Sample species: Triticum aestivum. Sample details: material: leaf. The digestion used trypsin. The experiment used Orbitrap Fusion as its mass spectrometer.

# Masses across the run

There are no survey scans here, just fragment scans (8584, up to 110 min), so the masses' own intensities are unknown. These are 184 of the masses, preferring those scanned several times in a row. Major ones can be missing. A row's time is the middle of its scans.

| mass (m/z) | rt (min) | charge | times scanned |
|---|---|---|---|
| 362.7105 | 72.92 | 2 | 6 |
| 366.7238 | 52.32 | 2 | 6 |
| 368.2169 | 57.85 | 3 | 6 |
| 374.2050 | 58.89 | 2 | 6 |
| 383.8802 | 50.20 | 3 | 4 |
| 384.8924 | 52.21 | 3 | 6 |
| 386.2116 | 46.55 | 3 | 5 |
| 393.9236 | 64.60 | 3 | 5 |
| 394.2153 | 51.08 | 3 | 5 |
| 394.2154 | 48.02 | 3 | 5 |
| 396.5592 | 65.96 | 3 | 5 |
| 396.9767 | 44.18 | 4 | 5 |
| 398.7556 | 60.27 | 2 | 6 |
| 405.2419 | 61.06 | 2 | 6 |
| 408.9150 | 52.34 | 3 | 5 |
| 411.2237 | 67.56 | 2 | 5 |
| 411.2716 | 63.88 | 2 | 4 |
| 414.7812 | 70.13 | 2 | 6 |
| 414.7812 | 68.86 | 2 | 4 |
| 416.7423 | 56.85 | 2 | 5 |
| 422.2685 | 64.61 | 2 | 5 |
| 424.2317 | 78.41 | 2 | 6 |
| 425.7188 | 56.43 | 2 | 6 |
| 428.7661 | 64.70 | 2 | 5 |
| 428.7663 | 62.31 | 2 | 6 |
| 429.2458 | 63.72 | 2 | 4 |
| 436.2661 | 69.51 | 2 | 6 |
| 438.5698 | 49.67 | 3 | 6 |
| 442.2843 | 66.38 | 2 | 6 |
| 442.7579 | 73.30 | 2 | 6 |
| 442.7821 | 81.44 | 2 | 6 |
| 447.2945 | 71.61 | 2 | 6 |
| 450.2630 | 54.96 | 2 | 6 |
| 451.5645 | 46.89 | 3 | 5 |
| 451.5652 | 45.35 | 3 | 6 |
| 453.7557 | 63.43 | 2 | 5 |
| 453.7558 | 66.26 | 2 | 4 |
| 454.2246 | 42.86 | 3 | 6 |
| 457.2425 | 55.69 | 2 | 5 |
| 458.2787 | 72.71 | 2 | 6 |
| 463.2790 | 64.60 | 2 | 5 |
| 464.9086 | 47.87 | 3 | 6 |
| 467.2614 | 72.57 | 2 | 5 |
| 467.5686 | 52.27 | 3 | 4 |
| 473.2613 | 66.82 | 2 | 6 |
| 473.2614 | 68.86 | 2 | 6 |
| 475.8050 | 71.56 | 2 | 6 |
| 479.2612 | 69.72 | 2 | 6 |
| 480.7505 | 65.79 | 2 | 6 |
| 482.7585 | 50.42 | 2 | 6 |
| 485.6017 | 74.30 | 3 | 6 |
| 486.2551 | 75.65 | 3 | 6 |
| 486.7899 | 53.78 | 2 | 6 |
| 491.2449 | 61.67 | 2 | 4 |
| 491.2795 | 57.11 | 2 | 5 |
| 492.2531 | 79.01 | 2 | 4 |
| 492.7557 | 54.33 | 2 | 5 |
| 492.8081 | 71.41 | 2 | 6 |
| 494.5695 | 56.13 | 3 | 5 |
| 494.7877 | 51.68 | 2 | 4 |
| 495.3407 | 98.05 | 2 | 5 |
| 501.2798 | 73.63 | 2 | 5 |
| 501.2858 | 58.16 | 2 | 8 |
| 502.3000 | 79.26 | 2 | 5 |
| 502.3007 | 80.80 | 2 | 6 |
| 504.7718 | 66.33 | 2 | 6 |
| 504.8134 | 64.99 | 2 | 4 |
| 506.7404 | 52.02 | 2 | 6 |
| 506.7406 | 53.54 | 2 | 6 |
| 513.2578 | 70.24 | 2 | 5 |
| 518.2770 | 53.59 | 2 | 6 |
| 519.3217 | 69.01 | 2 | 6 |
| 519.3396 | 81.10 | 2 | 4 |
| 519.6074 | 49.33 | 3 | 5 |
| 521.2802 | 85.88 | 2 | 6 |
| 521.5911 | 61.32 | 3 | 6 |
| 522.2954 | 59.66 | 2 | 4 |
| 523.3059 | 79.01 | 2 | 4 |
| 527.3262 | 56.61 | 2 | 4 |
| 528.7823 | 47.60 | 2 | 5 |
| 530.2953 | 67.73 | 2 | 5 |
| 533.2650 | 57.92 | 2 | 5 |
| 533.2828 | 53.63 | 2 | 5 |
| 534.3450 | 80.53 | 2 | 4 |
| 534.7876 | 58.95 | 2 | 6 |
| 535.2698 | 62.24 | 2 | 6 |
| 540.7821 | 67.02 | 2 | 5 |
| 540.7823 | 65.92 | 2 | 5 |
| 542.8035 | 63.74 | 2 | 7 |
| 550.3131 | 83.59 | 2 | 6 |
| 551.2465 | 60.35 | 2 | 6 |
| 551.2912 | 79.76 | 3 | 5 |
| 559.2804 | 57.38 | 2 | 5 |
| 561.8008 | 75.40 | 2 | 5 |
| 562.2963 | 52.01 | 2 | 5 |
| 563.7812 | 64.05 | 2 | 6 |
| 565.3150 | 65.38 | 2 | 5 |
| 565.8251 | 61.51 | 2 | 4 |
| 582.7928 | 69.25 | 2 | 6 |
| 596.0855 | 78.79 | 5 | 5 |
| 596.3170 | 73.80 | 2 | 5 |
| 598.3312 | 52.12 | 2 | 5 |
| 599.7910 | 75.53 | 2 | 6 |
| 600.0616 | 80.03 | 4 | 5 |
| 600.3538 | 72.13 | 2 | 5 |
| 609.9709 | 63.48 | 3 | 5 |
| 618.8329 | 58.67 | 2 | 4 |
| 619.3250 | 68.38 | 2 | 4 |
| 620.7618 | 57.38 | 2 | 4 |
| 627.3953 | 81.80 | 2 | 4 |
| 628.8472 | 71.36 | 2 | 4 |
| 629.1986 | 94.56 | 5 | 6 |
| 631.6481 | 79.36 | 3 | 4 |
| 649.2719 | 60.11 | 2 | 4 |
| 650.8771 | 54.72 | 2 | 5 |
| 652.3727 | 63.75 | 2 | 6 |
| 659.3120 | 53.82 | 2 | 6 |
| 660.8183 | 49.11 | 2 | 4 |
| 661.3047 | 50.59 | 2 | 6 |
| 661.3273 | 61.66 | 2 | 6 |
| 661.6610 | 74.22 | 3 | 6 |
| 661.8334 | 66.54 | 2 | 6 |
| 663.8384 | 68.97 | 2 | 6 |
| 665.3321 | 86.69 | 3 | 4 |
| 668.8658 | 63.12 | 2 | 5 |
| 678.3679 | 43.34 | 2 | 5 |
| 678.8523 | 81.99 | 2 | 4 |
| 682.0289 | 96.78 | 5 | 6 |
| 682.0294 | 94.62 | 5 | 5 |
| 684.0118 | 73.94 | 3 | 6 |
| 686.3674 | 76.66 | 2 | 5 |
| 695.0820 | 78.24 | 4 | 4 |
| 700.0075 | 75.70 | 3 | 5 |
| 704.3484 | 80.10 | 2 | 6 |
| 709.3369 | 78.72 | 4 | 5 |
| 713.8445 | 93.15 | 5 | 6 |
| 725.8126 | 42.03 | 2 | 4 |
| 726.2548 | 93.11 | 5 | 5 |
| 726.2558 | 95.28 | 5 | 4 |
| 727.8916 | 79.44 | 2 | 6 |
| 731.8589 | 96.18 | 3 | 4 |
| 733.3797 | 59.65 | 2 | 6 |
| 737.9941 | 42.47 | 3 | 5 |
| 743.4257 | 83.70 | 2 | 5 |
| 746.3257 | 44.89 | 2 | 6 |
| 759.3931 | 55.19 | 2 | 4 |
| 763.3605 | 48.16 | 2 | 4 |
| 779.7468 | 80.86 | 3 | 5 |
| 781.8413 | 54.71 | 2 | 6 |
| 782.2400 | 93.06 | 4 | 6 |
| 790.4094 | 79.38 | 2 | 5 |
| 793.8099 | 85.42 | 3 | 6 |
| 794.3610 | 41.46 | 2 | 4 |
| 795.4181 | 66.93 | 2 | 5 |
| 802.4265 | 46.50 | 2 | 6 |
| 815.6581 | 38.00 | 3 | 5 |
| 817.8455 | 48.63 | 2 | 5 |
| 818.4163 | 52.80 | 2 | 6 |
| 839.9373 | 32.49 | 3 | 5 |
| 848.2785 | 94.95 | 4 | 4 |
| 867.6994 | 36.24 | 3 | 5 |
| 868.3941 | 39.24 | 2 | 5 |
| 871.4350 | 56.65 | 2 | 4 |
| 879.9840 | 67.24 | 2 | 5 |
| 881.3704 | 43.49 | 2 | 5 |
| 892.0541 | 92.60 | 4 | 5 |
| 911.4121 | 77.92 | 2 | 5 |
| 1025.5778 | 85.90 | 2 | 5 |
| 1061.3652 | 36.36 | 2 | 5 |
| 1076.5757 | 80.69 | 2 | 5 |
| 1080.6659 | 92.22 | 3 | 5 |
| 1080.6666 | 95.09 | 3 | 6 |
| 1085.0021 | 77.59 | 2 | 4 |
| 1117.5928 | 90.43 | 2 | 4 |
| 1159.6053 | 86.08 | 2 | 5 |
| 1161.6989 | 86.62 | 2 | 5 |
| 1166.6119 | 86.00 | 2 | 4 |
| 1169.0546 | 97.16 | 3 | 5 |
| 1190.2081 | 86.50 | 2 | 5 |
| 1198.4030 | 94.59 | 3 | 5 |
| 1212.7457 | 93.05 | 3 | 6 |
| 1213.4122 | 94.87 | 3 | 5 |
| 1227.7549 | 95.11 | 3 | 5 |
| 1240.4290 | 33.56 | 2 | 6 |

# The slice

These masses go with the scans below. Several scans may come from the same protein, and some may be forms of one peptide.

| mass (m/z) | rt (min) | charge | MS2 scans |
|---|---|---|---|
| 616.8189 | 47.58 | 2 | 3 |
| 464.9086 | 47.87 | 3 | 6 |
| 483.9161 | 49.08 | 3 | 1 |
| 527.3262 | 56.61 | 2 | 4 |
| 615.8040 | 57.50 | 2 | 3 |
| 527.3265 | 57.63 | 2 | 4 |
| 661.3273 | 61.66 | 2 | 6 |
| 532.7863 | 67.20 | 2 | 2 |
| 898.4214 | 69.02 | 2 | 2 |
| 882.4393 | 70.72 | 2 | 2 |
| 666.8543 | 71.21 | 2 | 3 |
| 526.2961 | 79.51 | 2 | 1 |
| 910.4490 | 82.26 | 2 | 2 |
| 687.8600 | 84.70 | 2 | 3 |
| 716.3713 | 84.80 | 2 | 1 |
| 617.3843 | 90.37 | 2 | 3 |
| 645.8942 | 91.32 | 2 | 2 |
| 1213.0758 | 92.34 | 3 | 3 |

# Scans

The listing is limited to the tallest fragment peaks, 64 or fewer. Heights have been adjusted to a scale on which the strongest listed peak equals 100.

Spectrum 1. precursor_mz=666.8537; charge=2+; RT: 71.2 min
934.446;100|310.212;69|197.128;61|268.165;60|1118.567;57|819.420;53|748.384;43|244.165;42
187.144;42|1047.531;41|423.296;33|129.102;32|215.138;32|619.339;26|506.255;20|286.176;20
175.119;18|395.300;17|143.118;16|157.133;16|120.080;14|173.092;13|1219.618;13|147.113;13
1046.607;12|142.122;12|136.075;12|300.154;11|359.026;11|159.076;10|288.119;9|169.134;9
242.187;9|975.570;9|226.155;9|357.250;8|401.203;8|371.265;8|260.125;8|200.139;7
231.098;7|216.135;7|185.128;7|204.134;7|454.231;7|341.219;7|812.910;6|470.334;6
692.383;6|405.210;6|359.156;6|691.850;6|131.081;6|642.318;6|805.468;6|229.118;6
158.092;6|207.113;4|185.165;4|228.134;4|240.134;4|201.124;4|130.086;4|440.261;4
Best hit: ITALDAELTTER (prob. 99%)
From: GrpE protein homolog (CFC21_088379, A0A9R1IIQ7)
Peak annotations:
934.446: y8
197.128: b2-H2O
268.165: b3-H2O
1118.567: y10
819.420: y7
748.384: y6
187.144: a2
1047.531: y9
215.138: b2
619.339: y5
506.255: y4
286.176: b3
175.119: y1
157.133: int AL-CO
173.092: int TA
1219.618: y11
300.154: int ALD
401.203: int TALD
231.098: int TE
185.128: int AL
405.210: y3
229.118: int LD
158.092: y1-NH3
201.124: int LD-CO

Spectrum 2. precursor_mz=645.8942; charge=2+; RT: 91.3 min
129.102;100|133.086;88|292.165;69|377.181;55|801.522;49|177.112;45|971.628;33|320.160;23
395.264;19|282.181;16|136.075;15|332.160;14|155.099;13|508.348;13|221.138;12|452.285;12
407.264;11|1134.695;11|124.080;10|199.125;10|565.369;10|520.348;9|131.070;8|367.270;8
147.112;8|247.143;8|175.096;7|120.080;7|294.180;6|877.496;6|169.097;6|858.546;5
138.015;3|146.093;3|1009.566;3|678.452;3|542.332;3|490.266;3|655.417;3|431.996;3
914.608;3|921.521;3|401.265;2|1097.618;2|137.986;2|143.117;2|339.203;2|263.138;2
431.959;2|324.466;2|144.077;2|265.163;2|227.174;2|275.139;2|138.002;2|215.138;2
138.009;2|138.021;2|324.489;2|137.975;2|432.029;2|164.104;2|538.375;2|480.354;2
Best hit: [+57.0215]-VYGLPALILFK (prob. 90%)
From: Thioredoxin domain-containing protein (CFC21_026491, A0A9R1EKR6)
Peak annotations:
129.102: a1
292.165: a2
377.181: b3
801.522: y7
971.628: y9
320.160: b2
395.264: int LPAL
282.181: int LPA
136.075: imm. Y
508.348: int PALIL
407.264: y3
1134.695: y10
520.348: y4
147.112: y1
120.080: imm. F
294.180: y2
169.097: int PA
490.266: b4
655.417: int PALILF
914.608: y8
401.265: y7++
339.203: int GLPA
227.174: int LI

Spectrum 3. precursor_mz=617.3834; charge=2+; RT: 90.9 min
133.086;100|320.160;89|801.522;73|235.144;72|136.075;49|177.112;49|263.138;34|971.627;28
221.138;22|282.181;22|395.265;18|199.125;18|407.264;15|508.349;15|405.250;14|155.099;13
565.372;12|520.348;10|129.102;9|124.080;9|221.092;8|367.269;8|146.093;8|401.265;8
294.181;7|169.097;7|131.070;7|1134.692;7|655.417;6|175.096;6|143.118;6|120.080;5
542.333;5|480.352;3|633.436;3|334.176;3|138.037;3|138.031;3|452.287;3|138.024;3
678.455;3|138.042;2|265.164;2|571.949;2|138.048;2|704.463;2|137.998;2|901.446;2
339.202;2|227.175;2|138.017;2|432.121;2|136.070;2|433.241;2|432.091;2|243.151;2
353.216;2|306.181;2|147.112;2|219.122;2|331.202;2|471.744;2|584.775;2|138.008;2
Against scan 2, this peptide measures about 57.02 Da lighter. Shared peaks include scan 2's y1, y2, y3, y4, y7, y7++, y9 and y10. Shifted by that mass: that scan's b2 to 263.138, b3 to 320.160, b4 to 433.241.
Best hit: VYGLPALILFK (prob. 99%)
From: Thioredoxin domain-containing protein (CFC21_026491, A0A9R1EKR6)
Peak annotations:
320.160: b3
801.522: y7
235.144: a2
136.075: imm. Y
263.138: b2
971.627: y9
282.181: int LPA
395.265: int LPAL
407.264: y3
508.349: int PALIL
405.250: a4
520.348: y4
129.102: y1-H2O
221.092: int YG
401.265: y7++
294.181: y2
169.097: int PA
1134.692: y10
655.417: int PALILF
120.080: imm. F
633.436: y5
334.176: int YGL
704.463: y6
339.202: int GLPA
227.175: int LI
433.241: b4
147.112: y1

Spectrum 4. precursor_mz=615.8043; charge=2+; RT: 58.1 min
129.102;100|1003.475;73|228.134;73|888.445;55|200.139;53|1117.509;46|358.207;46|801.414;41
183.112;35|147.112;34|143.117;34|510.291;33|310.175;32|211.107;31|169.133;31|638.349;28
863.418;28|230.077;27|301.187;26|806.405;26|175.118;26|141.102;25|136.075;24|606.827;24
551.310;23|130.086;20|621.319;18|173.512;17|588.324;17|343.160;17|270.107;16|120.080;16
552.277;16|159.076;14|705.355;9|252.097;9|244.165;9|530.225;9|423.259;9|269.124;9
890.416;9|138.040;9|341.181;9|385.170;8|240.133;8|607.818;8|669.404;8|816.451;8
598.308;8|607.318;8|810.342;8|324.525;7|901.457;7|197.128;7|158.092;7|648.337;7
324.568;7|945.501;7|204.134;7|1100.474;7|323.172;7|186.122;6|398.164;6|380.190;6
Best hit: INDSYQSIYK (prob. 99%)
From: GrpE protein homolog (CFC21_088379, A0A9R1IIQ7)
Peak annotations:
129.102: y1-H2O
1003.475: y8
228.134: b2
888.445: y7
200.139: a2
1117.509: y9
801.414: y6
147.112: y1
510.291: y4
310.175: y2
211.107: b2-NH3
638.349: y5
230.077: int ND
136.075: imm. Y
130.086: y1-NH3
621.319: y5-NH3
343.160: b3
423.259: y3

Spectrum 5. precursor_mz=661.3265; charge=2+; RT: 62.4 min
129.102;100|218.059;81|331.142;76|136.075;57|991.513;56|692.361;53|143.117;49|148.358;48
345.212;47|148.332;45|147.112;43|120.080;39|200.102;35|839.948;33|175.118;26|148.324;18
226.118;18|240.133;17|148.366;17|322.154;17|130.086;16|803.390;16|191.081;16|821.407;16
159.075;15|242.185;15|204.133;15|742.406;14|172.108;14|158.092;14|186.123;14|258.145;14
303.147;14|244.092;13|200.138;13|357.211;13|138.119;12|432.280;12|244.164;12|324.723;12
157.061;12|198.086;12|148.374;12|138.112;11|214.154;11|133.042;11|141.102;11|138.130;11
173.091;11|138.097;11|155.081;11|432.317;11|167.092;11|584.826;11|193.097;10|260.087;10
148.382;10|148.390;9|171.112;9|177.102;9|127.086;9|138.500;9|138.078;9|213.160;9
Best hit: C[+57.0215]GIAVEPSYPTK (prob. 99%)
From: Oryzain alpha chain (LOC123047107, A0A3B6CEV4)
Peak annotations:
129.102: y1-H2O
218.059: b2
331.142: b3
136.075: imm. Y
991.513: y9
692.361: y6
345.212: y3
147.112: y1
130.086: y1-NH3
803.390: y7-H2O
821.407: y7
303.147: a3
133.042: a1

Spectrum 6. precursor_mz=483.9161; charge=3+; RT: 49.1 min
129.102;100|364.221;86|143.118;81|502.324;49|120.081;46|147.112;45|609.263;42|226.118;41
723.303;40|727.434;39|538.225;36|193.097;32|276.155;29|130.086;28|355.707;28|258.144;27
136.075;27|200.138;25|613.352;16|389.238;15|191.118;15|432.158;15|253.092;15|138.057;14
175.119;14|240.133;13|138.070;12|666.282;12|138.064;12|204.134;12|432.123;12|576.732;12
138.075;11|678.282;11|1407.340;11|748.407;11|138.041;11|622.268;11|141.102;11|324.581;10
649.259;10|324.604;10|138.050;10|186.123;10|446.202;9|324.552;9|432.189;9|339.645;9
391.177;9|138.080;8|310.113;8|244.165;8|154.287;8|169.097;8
Best hit: [+57.0215]-IDHDANPQIIEK (prob. 45%); else IDH[+57.0215]DANPQIIEK (prob. 15%); else IDHD[+57.0215]ANPQIIEK (prob. 5%); else ID[+57.0215]HDANPQIIEK (prob. 5%)
Positional isomers that this scan does not fully resolve.
From: Thioredoxin domain-containing protein (CFC21_026491, A0A9R1EKR6), if the peptide is right
Peak annotations for the leading candidate:
129.102: y1-H2O
364.221: y6++
143.118: a1
502.324: y4
147.112: y1
609.263: b5
226.118: int PQ
723.303: b6
727.434: y6
538.225: b4
276.155: y2
130.086: y1-NH3
355.707: y6-NH3++
258.144: a2
613.352: y5-NH3
389.238: y3
253.092: int DH

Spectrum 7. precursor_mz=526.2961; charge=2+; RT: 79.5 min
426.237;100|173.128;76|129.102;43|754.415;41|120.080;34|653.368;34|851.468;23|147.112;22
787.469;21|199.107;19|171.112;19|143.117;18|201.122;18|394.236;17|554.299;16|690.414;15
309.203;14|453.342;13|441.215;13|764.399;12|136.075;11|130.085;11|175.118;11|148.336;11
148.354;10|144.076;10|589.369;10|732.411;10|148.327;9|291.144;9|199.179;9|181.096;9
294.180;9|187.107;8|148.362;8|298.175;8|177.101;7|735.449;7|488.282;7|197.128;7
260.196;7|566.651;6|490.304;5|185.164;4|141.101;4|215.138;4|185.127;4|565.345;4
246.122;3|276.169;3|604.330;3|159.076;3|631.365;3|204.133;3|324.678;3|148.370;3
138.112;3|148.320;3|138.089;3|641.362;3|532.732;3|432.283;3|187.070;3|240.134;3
Best hit: SIPTVLM[+15.9949]FK (prob. 99%)
From: Thioredoxin M-type, chloroplastic (Q9ZP21)
Peak annotations:
426.237: y7++
173.128: a2
129.102: y1-H2O
754.415: y6
120.080: imm. F
653.368: y5
851.468: y7
147.112: y1
787.469: y7-CH4SO
199.107: int PT
171.112: int PT-CO
201.122: b2
394.236: y7-CH4SO++
554.299: y4
690.414: y6-CH4SO
441.215: y3
130.085: y1-NH3
589.369: y5-CH4SO
181.096: int PT-H2O
294.180: y2
298.175: b3
490.304: y4-CH4SO
276.169: y2-H2O

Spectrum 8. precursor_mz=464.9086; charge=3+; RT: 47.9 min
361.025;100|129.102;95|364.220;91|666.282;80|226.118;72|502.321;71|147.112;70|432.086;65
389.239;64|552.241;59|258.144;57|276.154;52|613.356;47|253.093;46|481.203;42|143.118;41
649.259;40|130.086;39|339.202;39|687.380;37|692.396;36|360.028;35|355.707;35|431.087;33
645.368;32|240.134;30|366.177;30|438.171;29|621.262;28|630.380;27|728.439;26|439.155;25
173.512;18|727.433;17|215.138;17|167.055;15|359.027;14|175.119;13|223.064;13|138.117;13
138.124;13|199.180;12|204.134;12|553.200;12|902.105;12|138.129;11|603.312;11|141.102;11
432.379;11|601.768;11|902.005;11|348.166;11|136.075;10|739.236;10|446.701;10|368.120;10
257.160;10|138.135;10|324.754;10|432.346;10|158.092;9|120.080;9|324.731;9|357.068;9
Best hit: IDHDANPQIIEK (prob. 99%)
From: Thioredoxin domain-containing protein (CFC21_026491, A0A9R1EKR6)
Peak annotations:
129.102: y1-H2O
364.220: y6++
666.282: b6
226.118: int PQ
502.321: y4
147.112: y1
389.239: y3
552.241: b5
258.144: y2-H2O
276.154: y2
613.356: y5-NH3
253.093: int DH
481.203: b4
649.259: b6-NH3
130.086: y1-NH3
339.202: int PQI
355.707: y6-NH3++
366.177: b3
438.171: int HDAN
630.380: y5
439.155: int DHDA
727.433: y6
348.166: b3-H2O
368.120: int DHD

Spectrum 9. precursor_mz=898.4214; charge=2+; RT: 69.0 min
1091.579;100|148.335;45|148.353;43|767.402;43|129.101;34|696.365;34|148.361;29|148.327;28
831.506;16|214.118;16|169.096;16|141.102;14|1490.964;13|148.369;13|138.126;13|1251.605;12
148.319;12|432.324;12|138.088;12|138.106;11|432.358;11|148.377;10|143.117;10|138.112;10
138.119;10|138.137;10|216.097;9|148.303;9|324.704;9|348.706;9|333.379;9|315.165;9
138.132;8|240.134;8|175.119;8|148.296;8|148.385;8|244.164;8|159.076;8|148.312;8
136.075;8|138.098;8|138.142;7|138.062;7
Best hit: VNTDDC[+57.0215]PNIASTYGIR (prob. 90%)
From: Thioredoxin M-type, chloroplastic (Q9ZP21)
Peak annotations:
1091.579: y10
767.402: y7
696.365: y6
214.118: b2
1251.605: y11
315.165: b3
175.119: y1
136.075: imm. Y

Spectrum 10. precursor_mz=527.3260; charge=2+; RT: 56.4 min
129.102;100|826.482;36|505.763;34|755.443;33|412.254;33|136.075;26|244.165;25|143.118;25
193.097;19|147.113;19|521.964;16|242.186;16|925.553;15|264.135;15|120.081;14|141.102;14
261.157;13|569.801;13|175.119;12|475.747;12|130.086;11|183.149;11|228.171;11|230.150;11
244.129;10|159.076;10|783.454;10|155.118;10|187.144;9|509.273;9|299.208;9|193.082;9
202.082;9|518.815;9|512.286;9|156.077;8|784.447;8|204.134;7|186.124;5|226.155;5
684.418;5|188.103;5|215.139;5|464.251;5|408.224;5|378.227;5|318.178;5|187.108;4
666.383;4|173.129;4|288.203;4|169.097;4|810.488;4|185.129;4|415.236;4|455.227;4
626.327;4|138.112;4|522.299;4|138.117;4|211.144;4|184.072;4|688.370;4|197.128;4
Best hit: KVPTDRLPK (prob. 60%)
From: Large ribosomal subunit protein uL22c (A0A3B6NPX4), if the peptide is right
Peak annotations:
129.102: y1-H2O
826.482: y7
244.165: y2
147.113: y1
925.553: y8
130.086: y1-NH3
228.171: b2
518.815: prec-NH3++
226.155: y2-H2O
810.488: b7
211.144: b2-NH3

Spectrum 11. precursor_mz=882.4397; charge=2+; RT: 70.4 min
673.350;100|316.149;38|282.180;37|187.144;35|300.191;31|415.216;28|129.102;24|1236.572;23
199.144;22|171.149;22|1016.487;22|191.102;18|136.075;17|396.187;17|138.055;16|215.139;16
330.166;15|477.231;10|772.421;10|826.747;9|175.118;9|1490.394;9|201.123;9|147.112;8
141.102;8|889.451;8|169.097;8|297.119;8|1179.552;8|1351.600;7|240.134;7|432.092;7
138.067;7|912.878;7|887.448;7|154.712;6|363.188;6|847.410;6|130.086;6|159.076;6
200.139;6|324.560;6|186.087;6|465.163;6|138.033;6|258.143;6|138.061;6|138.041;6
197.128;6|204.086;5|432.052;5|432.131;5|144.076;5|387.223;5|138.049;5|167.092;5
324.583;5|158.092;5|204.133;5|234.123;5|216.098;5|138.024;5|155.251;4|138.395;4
Best hit: VVTIDGYEDVPVNSEK (prob. 99%)
From: Oryzain alpha chain (LOC123047107, A0A3B6CEV4)
Peak annotations:
673.350: y6
282.180: b3-H2O
187.144: int TI-CO
300.191: b3
129.102: y1-H2O
1236.572: y11
199.144: b2
171.149: a2
1016.487: y9
136.075: imm. Y
215.139: int TI
330.166: int TID
477.231: y4
772.421: y7
201.123: int VT
147.112: y1
1179.552: y10
1351.600: y12
887.448: y8
363.188: y3
130.086: y1-NH3
465.163: int DGYE
258.143: y2-H2O
197.128: int VP

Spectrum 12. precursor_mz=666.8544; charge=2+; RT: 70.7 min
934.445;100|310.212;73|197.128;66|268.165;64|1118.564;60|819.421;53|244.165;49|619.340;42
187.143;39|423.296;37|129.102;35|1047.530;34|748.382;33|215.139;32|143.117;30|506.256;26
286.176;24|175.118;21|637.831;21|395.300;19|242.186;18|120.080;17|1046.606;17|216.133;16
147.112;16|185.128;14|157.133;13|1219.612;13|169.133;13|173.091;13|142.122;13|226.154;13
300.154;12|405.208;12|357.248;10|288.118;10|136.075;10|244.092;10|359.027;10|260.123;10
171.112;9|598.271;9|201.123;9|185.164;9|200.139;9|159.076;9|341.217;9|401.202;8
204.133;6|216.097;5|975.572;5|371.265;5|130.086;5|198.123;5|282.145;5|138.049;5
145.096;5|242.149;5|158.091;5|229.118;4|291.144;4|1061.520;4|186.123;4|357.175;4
Same precursor as scan 1. Shared peaks include that scan's y4, y5, y6, y7, y8, y9, y10 and y11.
Best hit: ITALDAELTTER (prob. 99%)
From: GrpE protein homolog (CFC21_088379, A0A9R1IIQ7)
Peak annotations:
934.445: y8
197.128: b2-H2O
268.165: b3-H2O
1118.564: y10
819.421: y7
619.340: y5
187.143: a2
1047.530: y9
748.382: y6
215.139: b2
506.256: y4
286.176: b3
175.118: y1
185.128: int AL
157.133: int AL-CO
1219.612: y11
173.091: int TA
300.154: int ALD
405.208: y3
201.123: int LD-CO
401.202: int TALD
145.096: int TA-CO
158.091: y1-NH3
229.118: int LD

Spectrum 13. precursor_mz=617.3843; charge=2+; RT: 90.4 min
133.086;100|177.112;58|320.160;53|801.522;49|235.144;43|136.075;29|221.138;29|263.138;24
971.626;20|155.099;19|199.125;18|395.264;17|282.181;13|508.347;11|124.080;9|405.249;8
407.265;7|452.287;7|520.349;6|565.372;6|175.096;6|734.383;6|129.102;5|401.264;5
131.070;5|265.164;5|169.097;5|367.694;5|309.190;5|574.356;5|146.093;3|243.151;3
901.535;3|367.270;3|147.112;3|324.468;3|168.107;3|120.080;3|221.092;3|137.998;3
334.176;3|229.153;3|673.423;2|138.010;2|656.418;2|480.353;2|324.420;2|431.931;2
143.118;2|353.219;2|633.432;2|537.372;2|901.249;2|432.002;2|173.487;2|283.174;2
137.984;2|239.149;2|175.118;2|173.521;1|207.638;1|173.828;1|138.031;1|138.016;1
The same precursor as scan 3. Shared peaks include that scan's b3, y1, y3, y4, y5, y7, y7++ and y9.
Best hit: VYGLPALILFK (prob. 99%)
From: Thioredoxin domain-containing protein (CFC21_026491, A0A9R1EKR6)
Peak annotations:
320.160: b3
801.522: y7
235.144: a2
136.075: imm. Y
263.138: b2
971.626: y9
395.264: int LPAL
282.181: int LPA
508.347: int PALIL
407.265: y3
520.349: y4
129.102: y1-H2O
401.264: y7++
147.112: y1
120.080: imm. F
334.176: int YGL
633.432: y5

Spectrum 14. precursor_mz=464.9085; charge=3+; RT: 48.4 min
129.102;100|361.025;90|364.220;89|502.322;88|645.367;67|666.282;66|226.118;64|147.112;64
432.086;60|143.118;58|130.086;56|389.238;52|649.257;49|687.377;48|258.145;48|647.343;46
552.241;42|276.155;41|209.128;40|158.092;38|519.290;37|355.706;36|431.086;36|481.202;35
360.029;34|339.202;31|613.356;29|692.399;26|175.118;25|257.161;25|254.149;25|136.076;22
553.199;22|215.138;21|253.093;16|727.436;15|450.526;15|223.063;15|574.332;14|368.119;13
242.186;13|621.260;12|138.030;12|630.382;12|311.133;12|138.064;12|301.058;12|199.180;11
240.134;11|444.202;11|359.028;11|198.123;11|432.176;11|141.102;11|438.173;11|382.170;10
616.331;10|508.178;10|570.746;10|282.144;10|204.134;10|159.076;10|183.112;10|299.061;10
The same precursor as scan 8. The peaks in common include scan 8's b6, y1, y2, y3, y4, y5, y6 and y6++.
Best hit: IDHDANPQIIEK (prob. 99%)
From: Thioredoxin domain-containing protein (CFC21_026491, A0A9R1EKR6)
Peak annotations:
129.102: y1-H2O
364.220: y6++
502.322: y4
666.282: b6
147.112: y1
130.086: y1-NH3
389.238: y3
649.257: b6-NH3
258.145: y2-H2O
552.241: b5
276.155: y2
355.706: y6-NH3++
481.202: b4
339.202: int PQI
613.356: y5-NH3
727.436: y6
368.119: int DHD
630.382: y5
438.173: int HDAN
382.170: b7++

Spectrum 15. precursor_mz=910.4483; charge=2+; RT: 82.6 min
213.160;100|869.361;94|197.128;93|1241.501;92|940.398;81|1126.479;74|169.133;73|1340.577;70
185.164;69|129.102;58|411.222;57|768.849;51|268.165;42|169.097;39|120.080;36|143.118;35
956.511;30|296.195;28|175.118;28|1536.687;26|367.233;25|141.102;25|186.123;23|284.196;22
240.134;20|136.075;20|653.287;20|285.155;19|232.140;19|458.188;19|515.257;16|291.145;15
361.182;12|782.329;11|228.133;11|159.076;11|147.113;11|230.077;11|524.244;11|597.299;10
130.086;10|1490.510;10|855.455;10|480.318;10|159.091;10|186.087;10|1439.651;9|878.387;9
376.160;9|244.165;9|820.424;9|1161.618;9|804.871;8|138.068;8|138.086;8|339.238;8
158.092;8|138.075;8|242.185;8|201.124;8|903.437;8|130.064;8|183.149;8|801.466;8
Best hit: LVAPVVDWASEEYEGR (prob. 99%)
From: Thioredoxin domain-containing protein (CFC21_026491, A0A9R1EKR6)
Peak annotations:
213.160: b2
869.361: y7
197.128: int PV
1241.501: y10
940.398: y8
1126.479: y9
169.133: int PV-CO
1340.577: y11
185.164: a2
411.222: int PVVD
768.849: y13++
268.165: int VAP
169.097: int AP
296.195: int PVV
175.118: y1
1536.687: y13
367.233: int VAPV
141.102: int AP-CO
284.196: b3
136.075: imm. Y
653.287: y5
232.140: y2
361.182: y3
782.329: y6
159.076: int AS
524.244: y4
597.299: int PVVDW
480.318: b5
159.091: imm. W
1439.651: y12
158.092: y1-NH3

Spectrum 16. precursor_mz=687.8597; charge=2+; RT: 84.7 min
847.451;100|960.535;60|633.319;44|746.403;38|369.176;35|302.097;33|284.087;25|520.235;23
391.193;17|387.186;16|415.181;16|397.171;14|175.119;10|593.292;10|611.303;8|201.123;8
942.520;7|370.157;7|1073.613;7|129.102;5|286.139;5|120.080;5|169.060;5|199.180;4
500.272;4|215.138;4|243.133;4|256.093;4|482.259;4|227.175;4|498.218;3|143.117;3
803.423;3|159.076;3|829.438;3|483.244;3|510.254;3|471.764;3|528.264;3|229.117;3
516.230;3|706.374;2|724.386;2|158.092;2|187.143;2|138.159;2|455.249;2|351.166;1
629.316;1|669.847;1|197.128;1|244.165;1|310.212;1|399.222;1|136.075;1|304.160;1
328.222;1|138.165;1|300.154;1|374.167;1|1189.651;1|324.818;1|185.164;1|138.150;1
Best hit: EGDILTLLESER (prob. 99%)
From: 40S ribosomal protein S28 (TRAES_3BF153400060CFD_c1, A0A080YUM7)
Peak annotations:
847.451: y7
960.535: y8
633.319: y5
746.403: y6
302.097: b3
284.087: b3-H2O
520.235: y4
391.193: y3
387.186: a4
415.181: b4
397.171: b4-H2O
175.119: y1
611.303: b6-H2O
201.123: int DI-CO
942.520: y8-H2O
1073.613: y9
286.139: int GDI
169.060: b2-H2O
199.180: int IL-CO
500.272: a5
215.138: int LT
243.133: int LE
227.175: int IL
159.076: a2
829.438: y7-H2O
510.254: b5-H2O
471.764: y8-H2O++
528.264: b5
229.117: int DI
724.386: b7-H2O
158.092: y1-NH3
187.143: int LT-CO
629.316: b6
197.128: int LT-H2O
310.212: int ILT-H2O
399.222: int GDIL
304.160: y2
328.222: int ILT
374.167: y3-NH3

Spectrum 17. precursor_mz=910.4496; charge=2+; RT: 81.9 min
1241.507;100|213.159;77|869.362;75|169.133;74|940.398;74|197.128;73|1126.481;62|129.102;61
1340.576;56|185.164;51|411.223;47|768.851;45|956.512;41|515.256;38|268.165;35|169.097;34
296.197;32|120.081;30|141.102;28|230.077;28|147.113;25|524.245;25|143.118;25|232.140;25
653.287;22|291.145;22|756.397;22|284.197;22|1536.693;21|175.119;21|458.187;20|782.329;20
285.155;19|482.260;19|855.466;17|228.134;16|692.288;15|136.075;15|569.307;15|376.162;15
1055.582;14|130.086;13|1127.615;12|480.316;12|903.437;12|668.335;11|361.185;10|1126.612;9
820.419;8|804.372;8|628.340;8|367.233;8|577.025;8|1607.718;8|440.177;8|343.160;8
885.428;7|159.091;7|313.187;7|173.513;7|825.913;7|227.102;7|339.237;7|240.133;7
The same precursor as scan 15. Recurring here: that scan's y6, y7, y8, y9, y10, y11, y13 and y13++.
Best hit: LVAPVVDWASEEYEGR (prob. 99%)
From: Thioredoxin domain-containing protein (CFC21_026491, A0A9R1EKR6)
Peak annotations:
1241.507: y10
213.159: b2
869.362: y7
169.133: int PV-CO
940.398: y8
197.128: int PV
1126.481: y9
1340.576: y11
185.164: a2
411.223: int PVVD
768.851: y13++
268.165: int VAP
169.097: int AP
296.197: int PVV
141.102: int AP-CO
524.245: y4
232.140: y2
653.287: y5
284.197: b3
1536.693: y13
175.119: y1
782.329: y6
136.075: imm. Y
480.316: b5
668.335: int PVVDWA
361.185: y3
804.372: y14++
367.233: int VAPV
1607.718: y14
159.091: imm. W

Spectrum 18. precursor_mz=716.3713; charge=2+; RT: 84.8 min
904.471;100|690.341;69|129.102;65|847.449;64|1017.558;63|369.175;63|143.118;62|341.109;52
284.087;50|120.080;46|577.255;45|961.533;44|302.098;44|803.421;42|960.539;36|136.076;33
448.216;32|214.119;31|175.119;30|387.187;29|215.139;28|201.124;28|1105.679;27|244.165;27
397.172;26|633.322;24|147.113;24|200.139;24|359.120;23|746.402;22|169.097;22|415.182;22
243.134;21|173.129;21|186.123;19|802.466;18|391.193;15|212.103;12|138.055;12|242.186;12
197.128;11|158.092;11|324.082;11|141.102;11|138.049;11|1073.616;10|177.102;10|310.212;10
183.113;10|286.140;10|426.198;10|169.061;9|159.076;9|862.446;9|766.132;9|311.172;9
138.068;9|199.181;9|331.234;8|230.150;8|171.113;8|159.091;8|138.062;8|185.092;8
Best hit: EGDILTLLE[+57.0215]SER (prob. 35%); else EGDILTLLESE[+57.0215]R (prob. 35%)
Positional isomers that this scan does not fully resolve.
From: 40S ribosomal protein S28 (TRAES_3BF153400060CFD_c1, A0A080YUM7), if the peptide is right
Peak annotations for the leading candidate:
904.471: y7
690.341: y5
1017.558: y8
284.087: b3-H2O
577.255: y4
302.098: b3
803.421: y6
175.119: y1
387.187: a4
397.172: b4-H2O
415.182: b4
391.193: y3
158.092: y1-NH3
286.140: int GDI
169.061: b2-H2O
159.076: a2

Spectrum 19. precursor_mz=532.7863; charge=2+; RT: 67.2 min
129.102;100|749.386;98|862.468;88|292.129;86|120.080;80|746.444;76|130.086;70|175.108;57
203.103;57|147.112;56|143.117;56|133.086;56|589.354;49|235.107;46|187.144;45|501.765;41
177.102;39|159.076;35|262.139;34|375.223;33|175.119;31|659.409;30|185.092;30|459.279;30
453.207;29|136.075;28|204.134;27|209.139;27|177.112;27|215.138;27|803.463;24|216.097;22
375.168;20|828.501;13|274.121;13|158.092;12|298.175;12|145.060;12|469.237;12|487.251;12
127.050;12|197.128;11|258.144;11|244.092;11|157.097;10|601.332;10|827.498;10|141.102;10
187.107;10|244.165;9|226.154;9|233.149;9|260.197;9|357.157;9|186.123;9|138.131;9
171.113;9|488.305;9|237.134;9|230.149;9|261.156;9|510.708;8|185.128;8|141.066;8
Best hit: TTLC[+57.0215]TIIDK (prob. 99%)
From: Thioredoxin M-type, chloroplastic (Q9ZP21)
Peak annotations:
129.102: y1-H2O
749.386: y6
862.468: y7
130.086: y1-NH3
175.108: a2
203.103: b2
147.112: y1
589.354: y5
262.139: y2
375.223: y3
185.092: b2-H2O
375.168: int TLC[+57.0215]
298.175: b3-H2O
357.157: int TLC[+57.0215]-H2O
488.305: y4

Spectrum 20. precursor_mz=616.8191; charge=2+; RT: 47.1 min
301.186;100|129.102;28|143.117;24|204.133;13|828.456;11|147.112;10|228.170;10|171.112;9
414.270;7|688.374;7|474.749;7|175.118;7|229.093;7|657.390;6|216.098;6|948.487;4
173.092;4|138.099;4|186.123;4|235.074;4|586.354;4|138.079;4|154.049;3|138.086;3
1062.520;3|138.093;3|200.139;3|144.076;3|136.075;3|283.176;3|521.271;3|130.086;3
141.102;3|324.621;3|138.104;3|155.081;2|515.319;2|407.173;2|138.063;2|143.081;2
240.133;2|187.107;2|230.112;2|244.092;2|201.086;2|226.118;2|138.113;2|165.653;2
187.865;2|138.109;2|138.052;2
Best hit: GISM[+15.9949]GNAATIPGK (prob. 99%)
From: Non-specific lipid-transfer protein (ltp9.3d, Q2PCB9)
Peak annotations:
301.186: y3
129.102: y1-H2O
143.117: a2
204.133: y2
828.456: y9
147.112: y1
171.112: b2
414.270: y4
657.390: y7
173.092: int AT
186.123: y2-H2O
235.074: int SM[+15.9949]
586.354: y6
1062.520: y11
283.176: y3-H2O
130.086: y1-NH3
155.081: int PG
515.319: y5
143.081: int AA
240.133: b3-H2O
187.107: y2-NH3

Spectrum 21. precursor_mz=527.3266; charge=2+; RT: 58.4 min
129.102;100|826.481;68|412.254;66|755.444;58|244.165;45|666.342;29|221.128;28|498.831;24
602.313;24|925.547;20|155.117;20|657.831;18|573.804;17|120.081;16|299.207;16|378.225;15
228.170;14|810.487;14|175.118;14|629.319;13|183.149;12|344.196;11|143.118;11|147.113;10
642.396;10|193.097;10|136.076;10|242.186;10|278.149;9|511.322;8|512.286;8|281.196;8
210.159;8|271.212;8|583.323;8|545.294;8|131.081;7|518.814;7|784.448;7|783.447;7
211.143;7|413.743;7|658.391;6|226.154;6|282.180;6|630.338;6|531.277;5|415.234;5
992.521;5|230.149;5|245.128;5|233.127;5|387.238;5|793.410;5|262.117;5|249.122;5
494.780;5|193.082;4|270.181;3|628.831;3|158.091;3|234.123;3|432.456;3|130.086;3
Best hit: KVPTDRLPK (prob. 50%)
From: Large ribosomal subunit protein uL22c (A0A3B6NPX4), if the peptide is right
Peak annotations:
129.102: y1-H2O
826.481: y7
244.165: y2
925.547: y8
228.170: b2
810.487: b7
147.113: y1
210.159: b2-H2O
583.323: int PTDRL
518.814: prec-NH3++
211.143: b2-NH3
413.743: y7++
226.154: y2-H2O
130.086: y1-NH3

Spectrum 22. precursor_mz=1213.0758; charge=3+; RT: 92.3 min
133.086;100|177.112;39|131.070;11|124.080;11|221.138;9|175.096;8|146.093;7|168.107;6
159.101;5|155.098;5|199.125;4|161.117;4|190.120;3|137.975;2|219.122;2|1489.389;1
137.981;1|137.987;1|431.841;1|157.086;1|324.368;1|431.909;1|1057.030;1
Best hit: none found

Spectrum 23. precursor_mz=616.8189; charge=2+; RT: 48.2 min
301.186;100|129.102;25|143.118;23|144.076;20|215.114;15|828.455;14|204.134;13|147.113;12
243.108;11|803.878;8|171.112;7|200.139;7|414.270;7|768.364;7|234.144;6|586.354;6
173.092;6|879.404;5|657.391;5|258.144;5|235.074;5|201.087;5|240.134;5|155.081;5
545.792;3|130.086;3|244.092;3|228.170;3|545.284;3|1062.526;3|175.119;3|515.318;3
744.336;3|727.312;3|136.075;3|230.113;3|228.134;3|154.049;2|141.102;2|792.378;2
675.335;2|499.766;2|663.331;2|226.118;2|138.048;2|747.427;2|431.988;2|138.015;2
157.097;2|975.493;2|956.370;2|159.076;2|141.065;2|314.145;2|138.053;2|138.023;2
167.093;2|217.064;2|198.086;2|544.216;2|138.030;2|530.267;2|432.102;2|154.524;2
Same precursor as scan 20. The peaks in common include that scan's y2, y3, y4, y5, y6, y7, y9 and y11.
Best hit: GISM[+15.9949]GNAATIPGK (prob. 99%)
From: Non-specific lipid-transfer protein (ltp9.3d, Q2PCB9)
Peak annotations:
301.186: y3
129.102: y1-H2O
143.118: a2
828.455: y9
204.134: y2
147.113: y1
243.108: int GNA
171.112: b2
414.270: y4
586.354: y6
173.092: int AT
657.391: y7
258.144: b3
235.074: int SM[+15.9949]
240.134: b3-H2O
155.081: int PG
130.086: y1-NH3
1062.526: y11
515.318: y5
975.493: y10
314.145: int GNAA
217.064: int SM[+15.9949]-H2O

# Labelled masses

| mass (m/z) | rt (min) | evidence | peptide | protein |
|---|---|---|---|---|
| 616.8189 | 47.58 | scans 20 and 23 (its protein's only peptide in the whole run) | GISM[+15.9949]GNAATIPGK | ltp9.3d (rests on one peptide) |
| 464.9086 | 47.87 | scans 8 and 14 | IDHDANPQIIEK | Thioredoxin domain-containing protein (A0A9R1EKR6) |
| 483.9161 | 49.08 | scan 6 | [+57.0215]-IDHDANPQIIEK (only a guess) | Thioredoxin domain-containing protein (A0A9R1EKR6), if the peptide is right |
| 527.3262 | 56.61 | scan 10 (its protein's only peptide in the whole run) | KVPTDRLPK (uncertain) | Large ribosomal subunit protein uL22c (A0A3B6NPX4), if the peptide is right (rests on one peptide) |
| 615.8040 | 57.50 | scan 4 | INDSYQSIYK | GrpE protein homolog (A0A9R1IIQ7) |
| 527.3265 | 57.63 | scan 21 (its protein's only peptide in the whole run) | KVPTDRLPK (uncertain) | Large ribosomal subunit protein uL22c (A0A3B6NPX4), if the peptide is right (rests on one peptide) |
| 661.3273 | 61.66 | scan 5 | C[+57.0215]GIAVEPSYPTK | Oryzain alpha chain (A0A3B6CEV4) |
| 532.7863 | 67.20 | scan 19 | TTLC[+57.0215]TIIDK | Thioredoxin M-type, chloroplastic (Q9ZP21) |
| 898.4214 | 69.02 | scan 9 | VNTDDC[+57.0215]PNIASTYGIR | Thioredoxin M-type, chloroplastic (Q9ZP21) |
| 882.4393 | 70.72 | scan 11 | VVTIDGYEDVPVNSEK | Oryzain alpha chain (A0A3B6CEV4) |
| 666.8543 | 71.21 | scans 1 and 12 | ITALDAELTTER | GrpE protein homolog (A0A9R1IIQ7) |
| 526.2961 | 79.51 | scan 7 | SIPTVLM[+15.9949]FK | Thioredoxin M-type, chloroplastic (Q9ZP21) |
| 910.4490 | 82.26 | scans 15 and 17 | LVAPVVDWASEEYEGR | Thioredoxin domain-containing protein (A0A9R1EKR6) |
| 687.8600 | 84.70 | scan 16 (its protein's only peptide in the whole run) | EGDILTLLESER | 40S ribosomal protein S28 (A0A080YUM7) (rests on one peptide) |
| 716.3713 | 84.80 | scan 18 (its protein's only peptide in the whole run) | EGDILTLLE[+57.0215]SER (only a guess) | 40S ribosomal protein S28 (A0A080YUM7), if the peptide is right (rests on one peptide) |
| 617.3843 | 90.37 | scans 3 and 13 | VYGLPALILFK | Thioredoxin domain-containing protein (A0A9R1EKR6) |
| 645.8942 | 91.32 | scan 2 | [+57.0215]-VYGLPALILFK | Thioredoxin domain-containing protein (A0A9R1EKR6) |
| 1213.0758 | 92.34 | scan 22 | probably an ethoxylated polymer, in a series 44.026 Da apart in neutral mass | - |

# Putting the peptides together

- Scans 1, 4 and 12: 2 peptides of GrpE protein homolog (CFC21_088379, A0A9R1IIQ7). These scans cover residues 143-154 and 214-223 of its 327 residues.
- Scans 2, 3, 8, 13, 14, 15 and 17: 3 peptides of Thioredoxin domain-containing protein (CFC21_026491, A0A9R1EKR6). These scans cover residues 97-112, 118-129 and 132-142 of its 175 residues. Scan 6 may belong here too.
- Scans 5 and 11: 2 peptides of Oryzain alpha chain (LOC123047107, A0A3B6CEV4). These scans cover residues 237-252 and 337-348 of its 463 residues.
- Scans 7, 9 and 19: 3 peptides of Thioredoxin M-type, chloroplastic (Q9ZP21). These scans cover residues 124-148 and 163-171 of its 175 residues.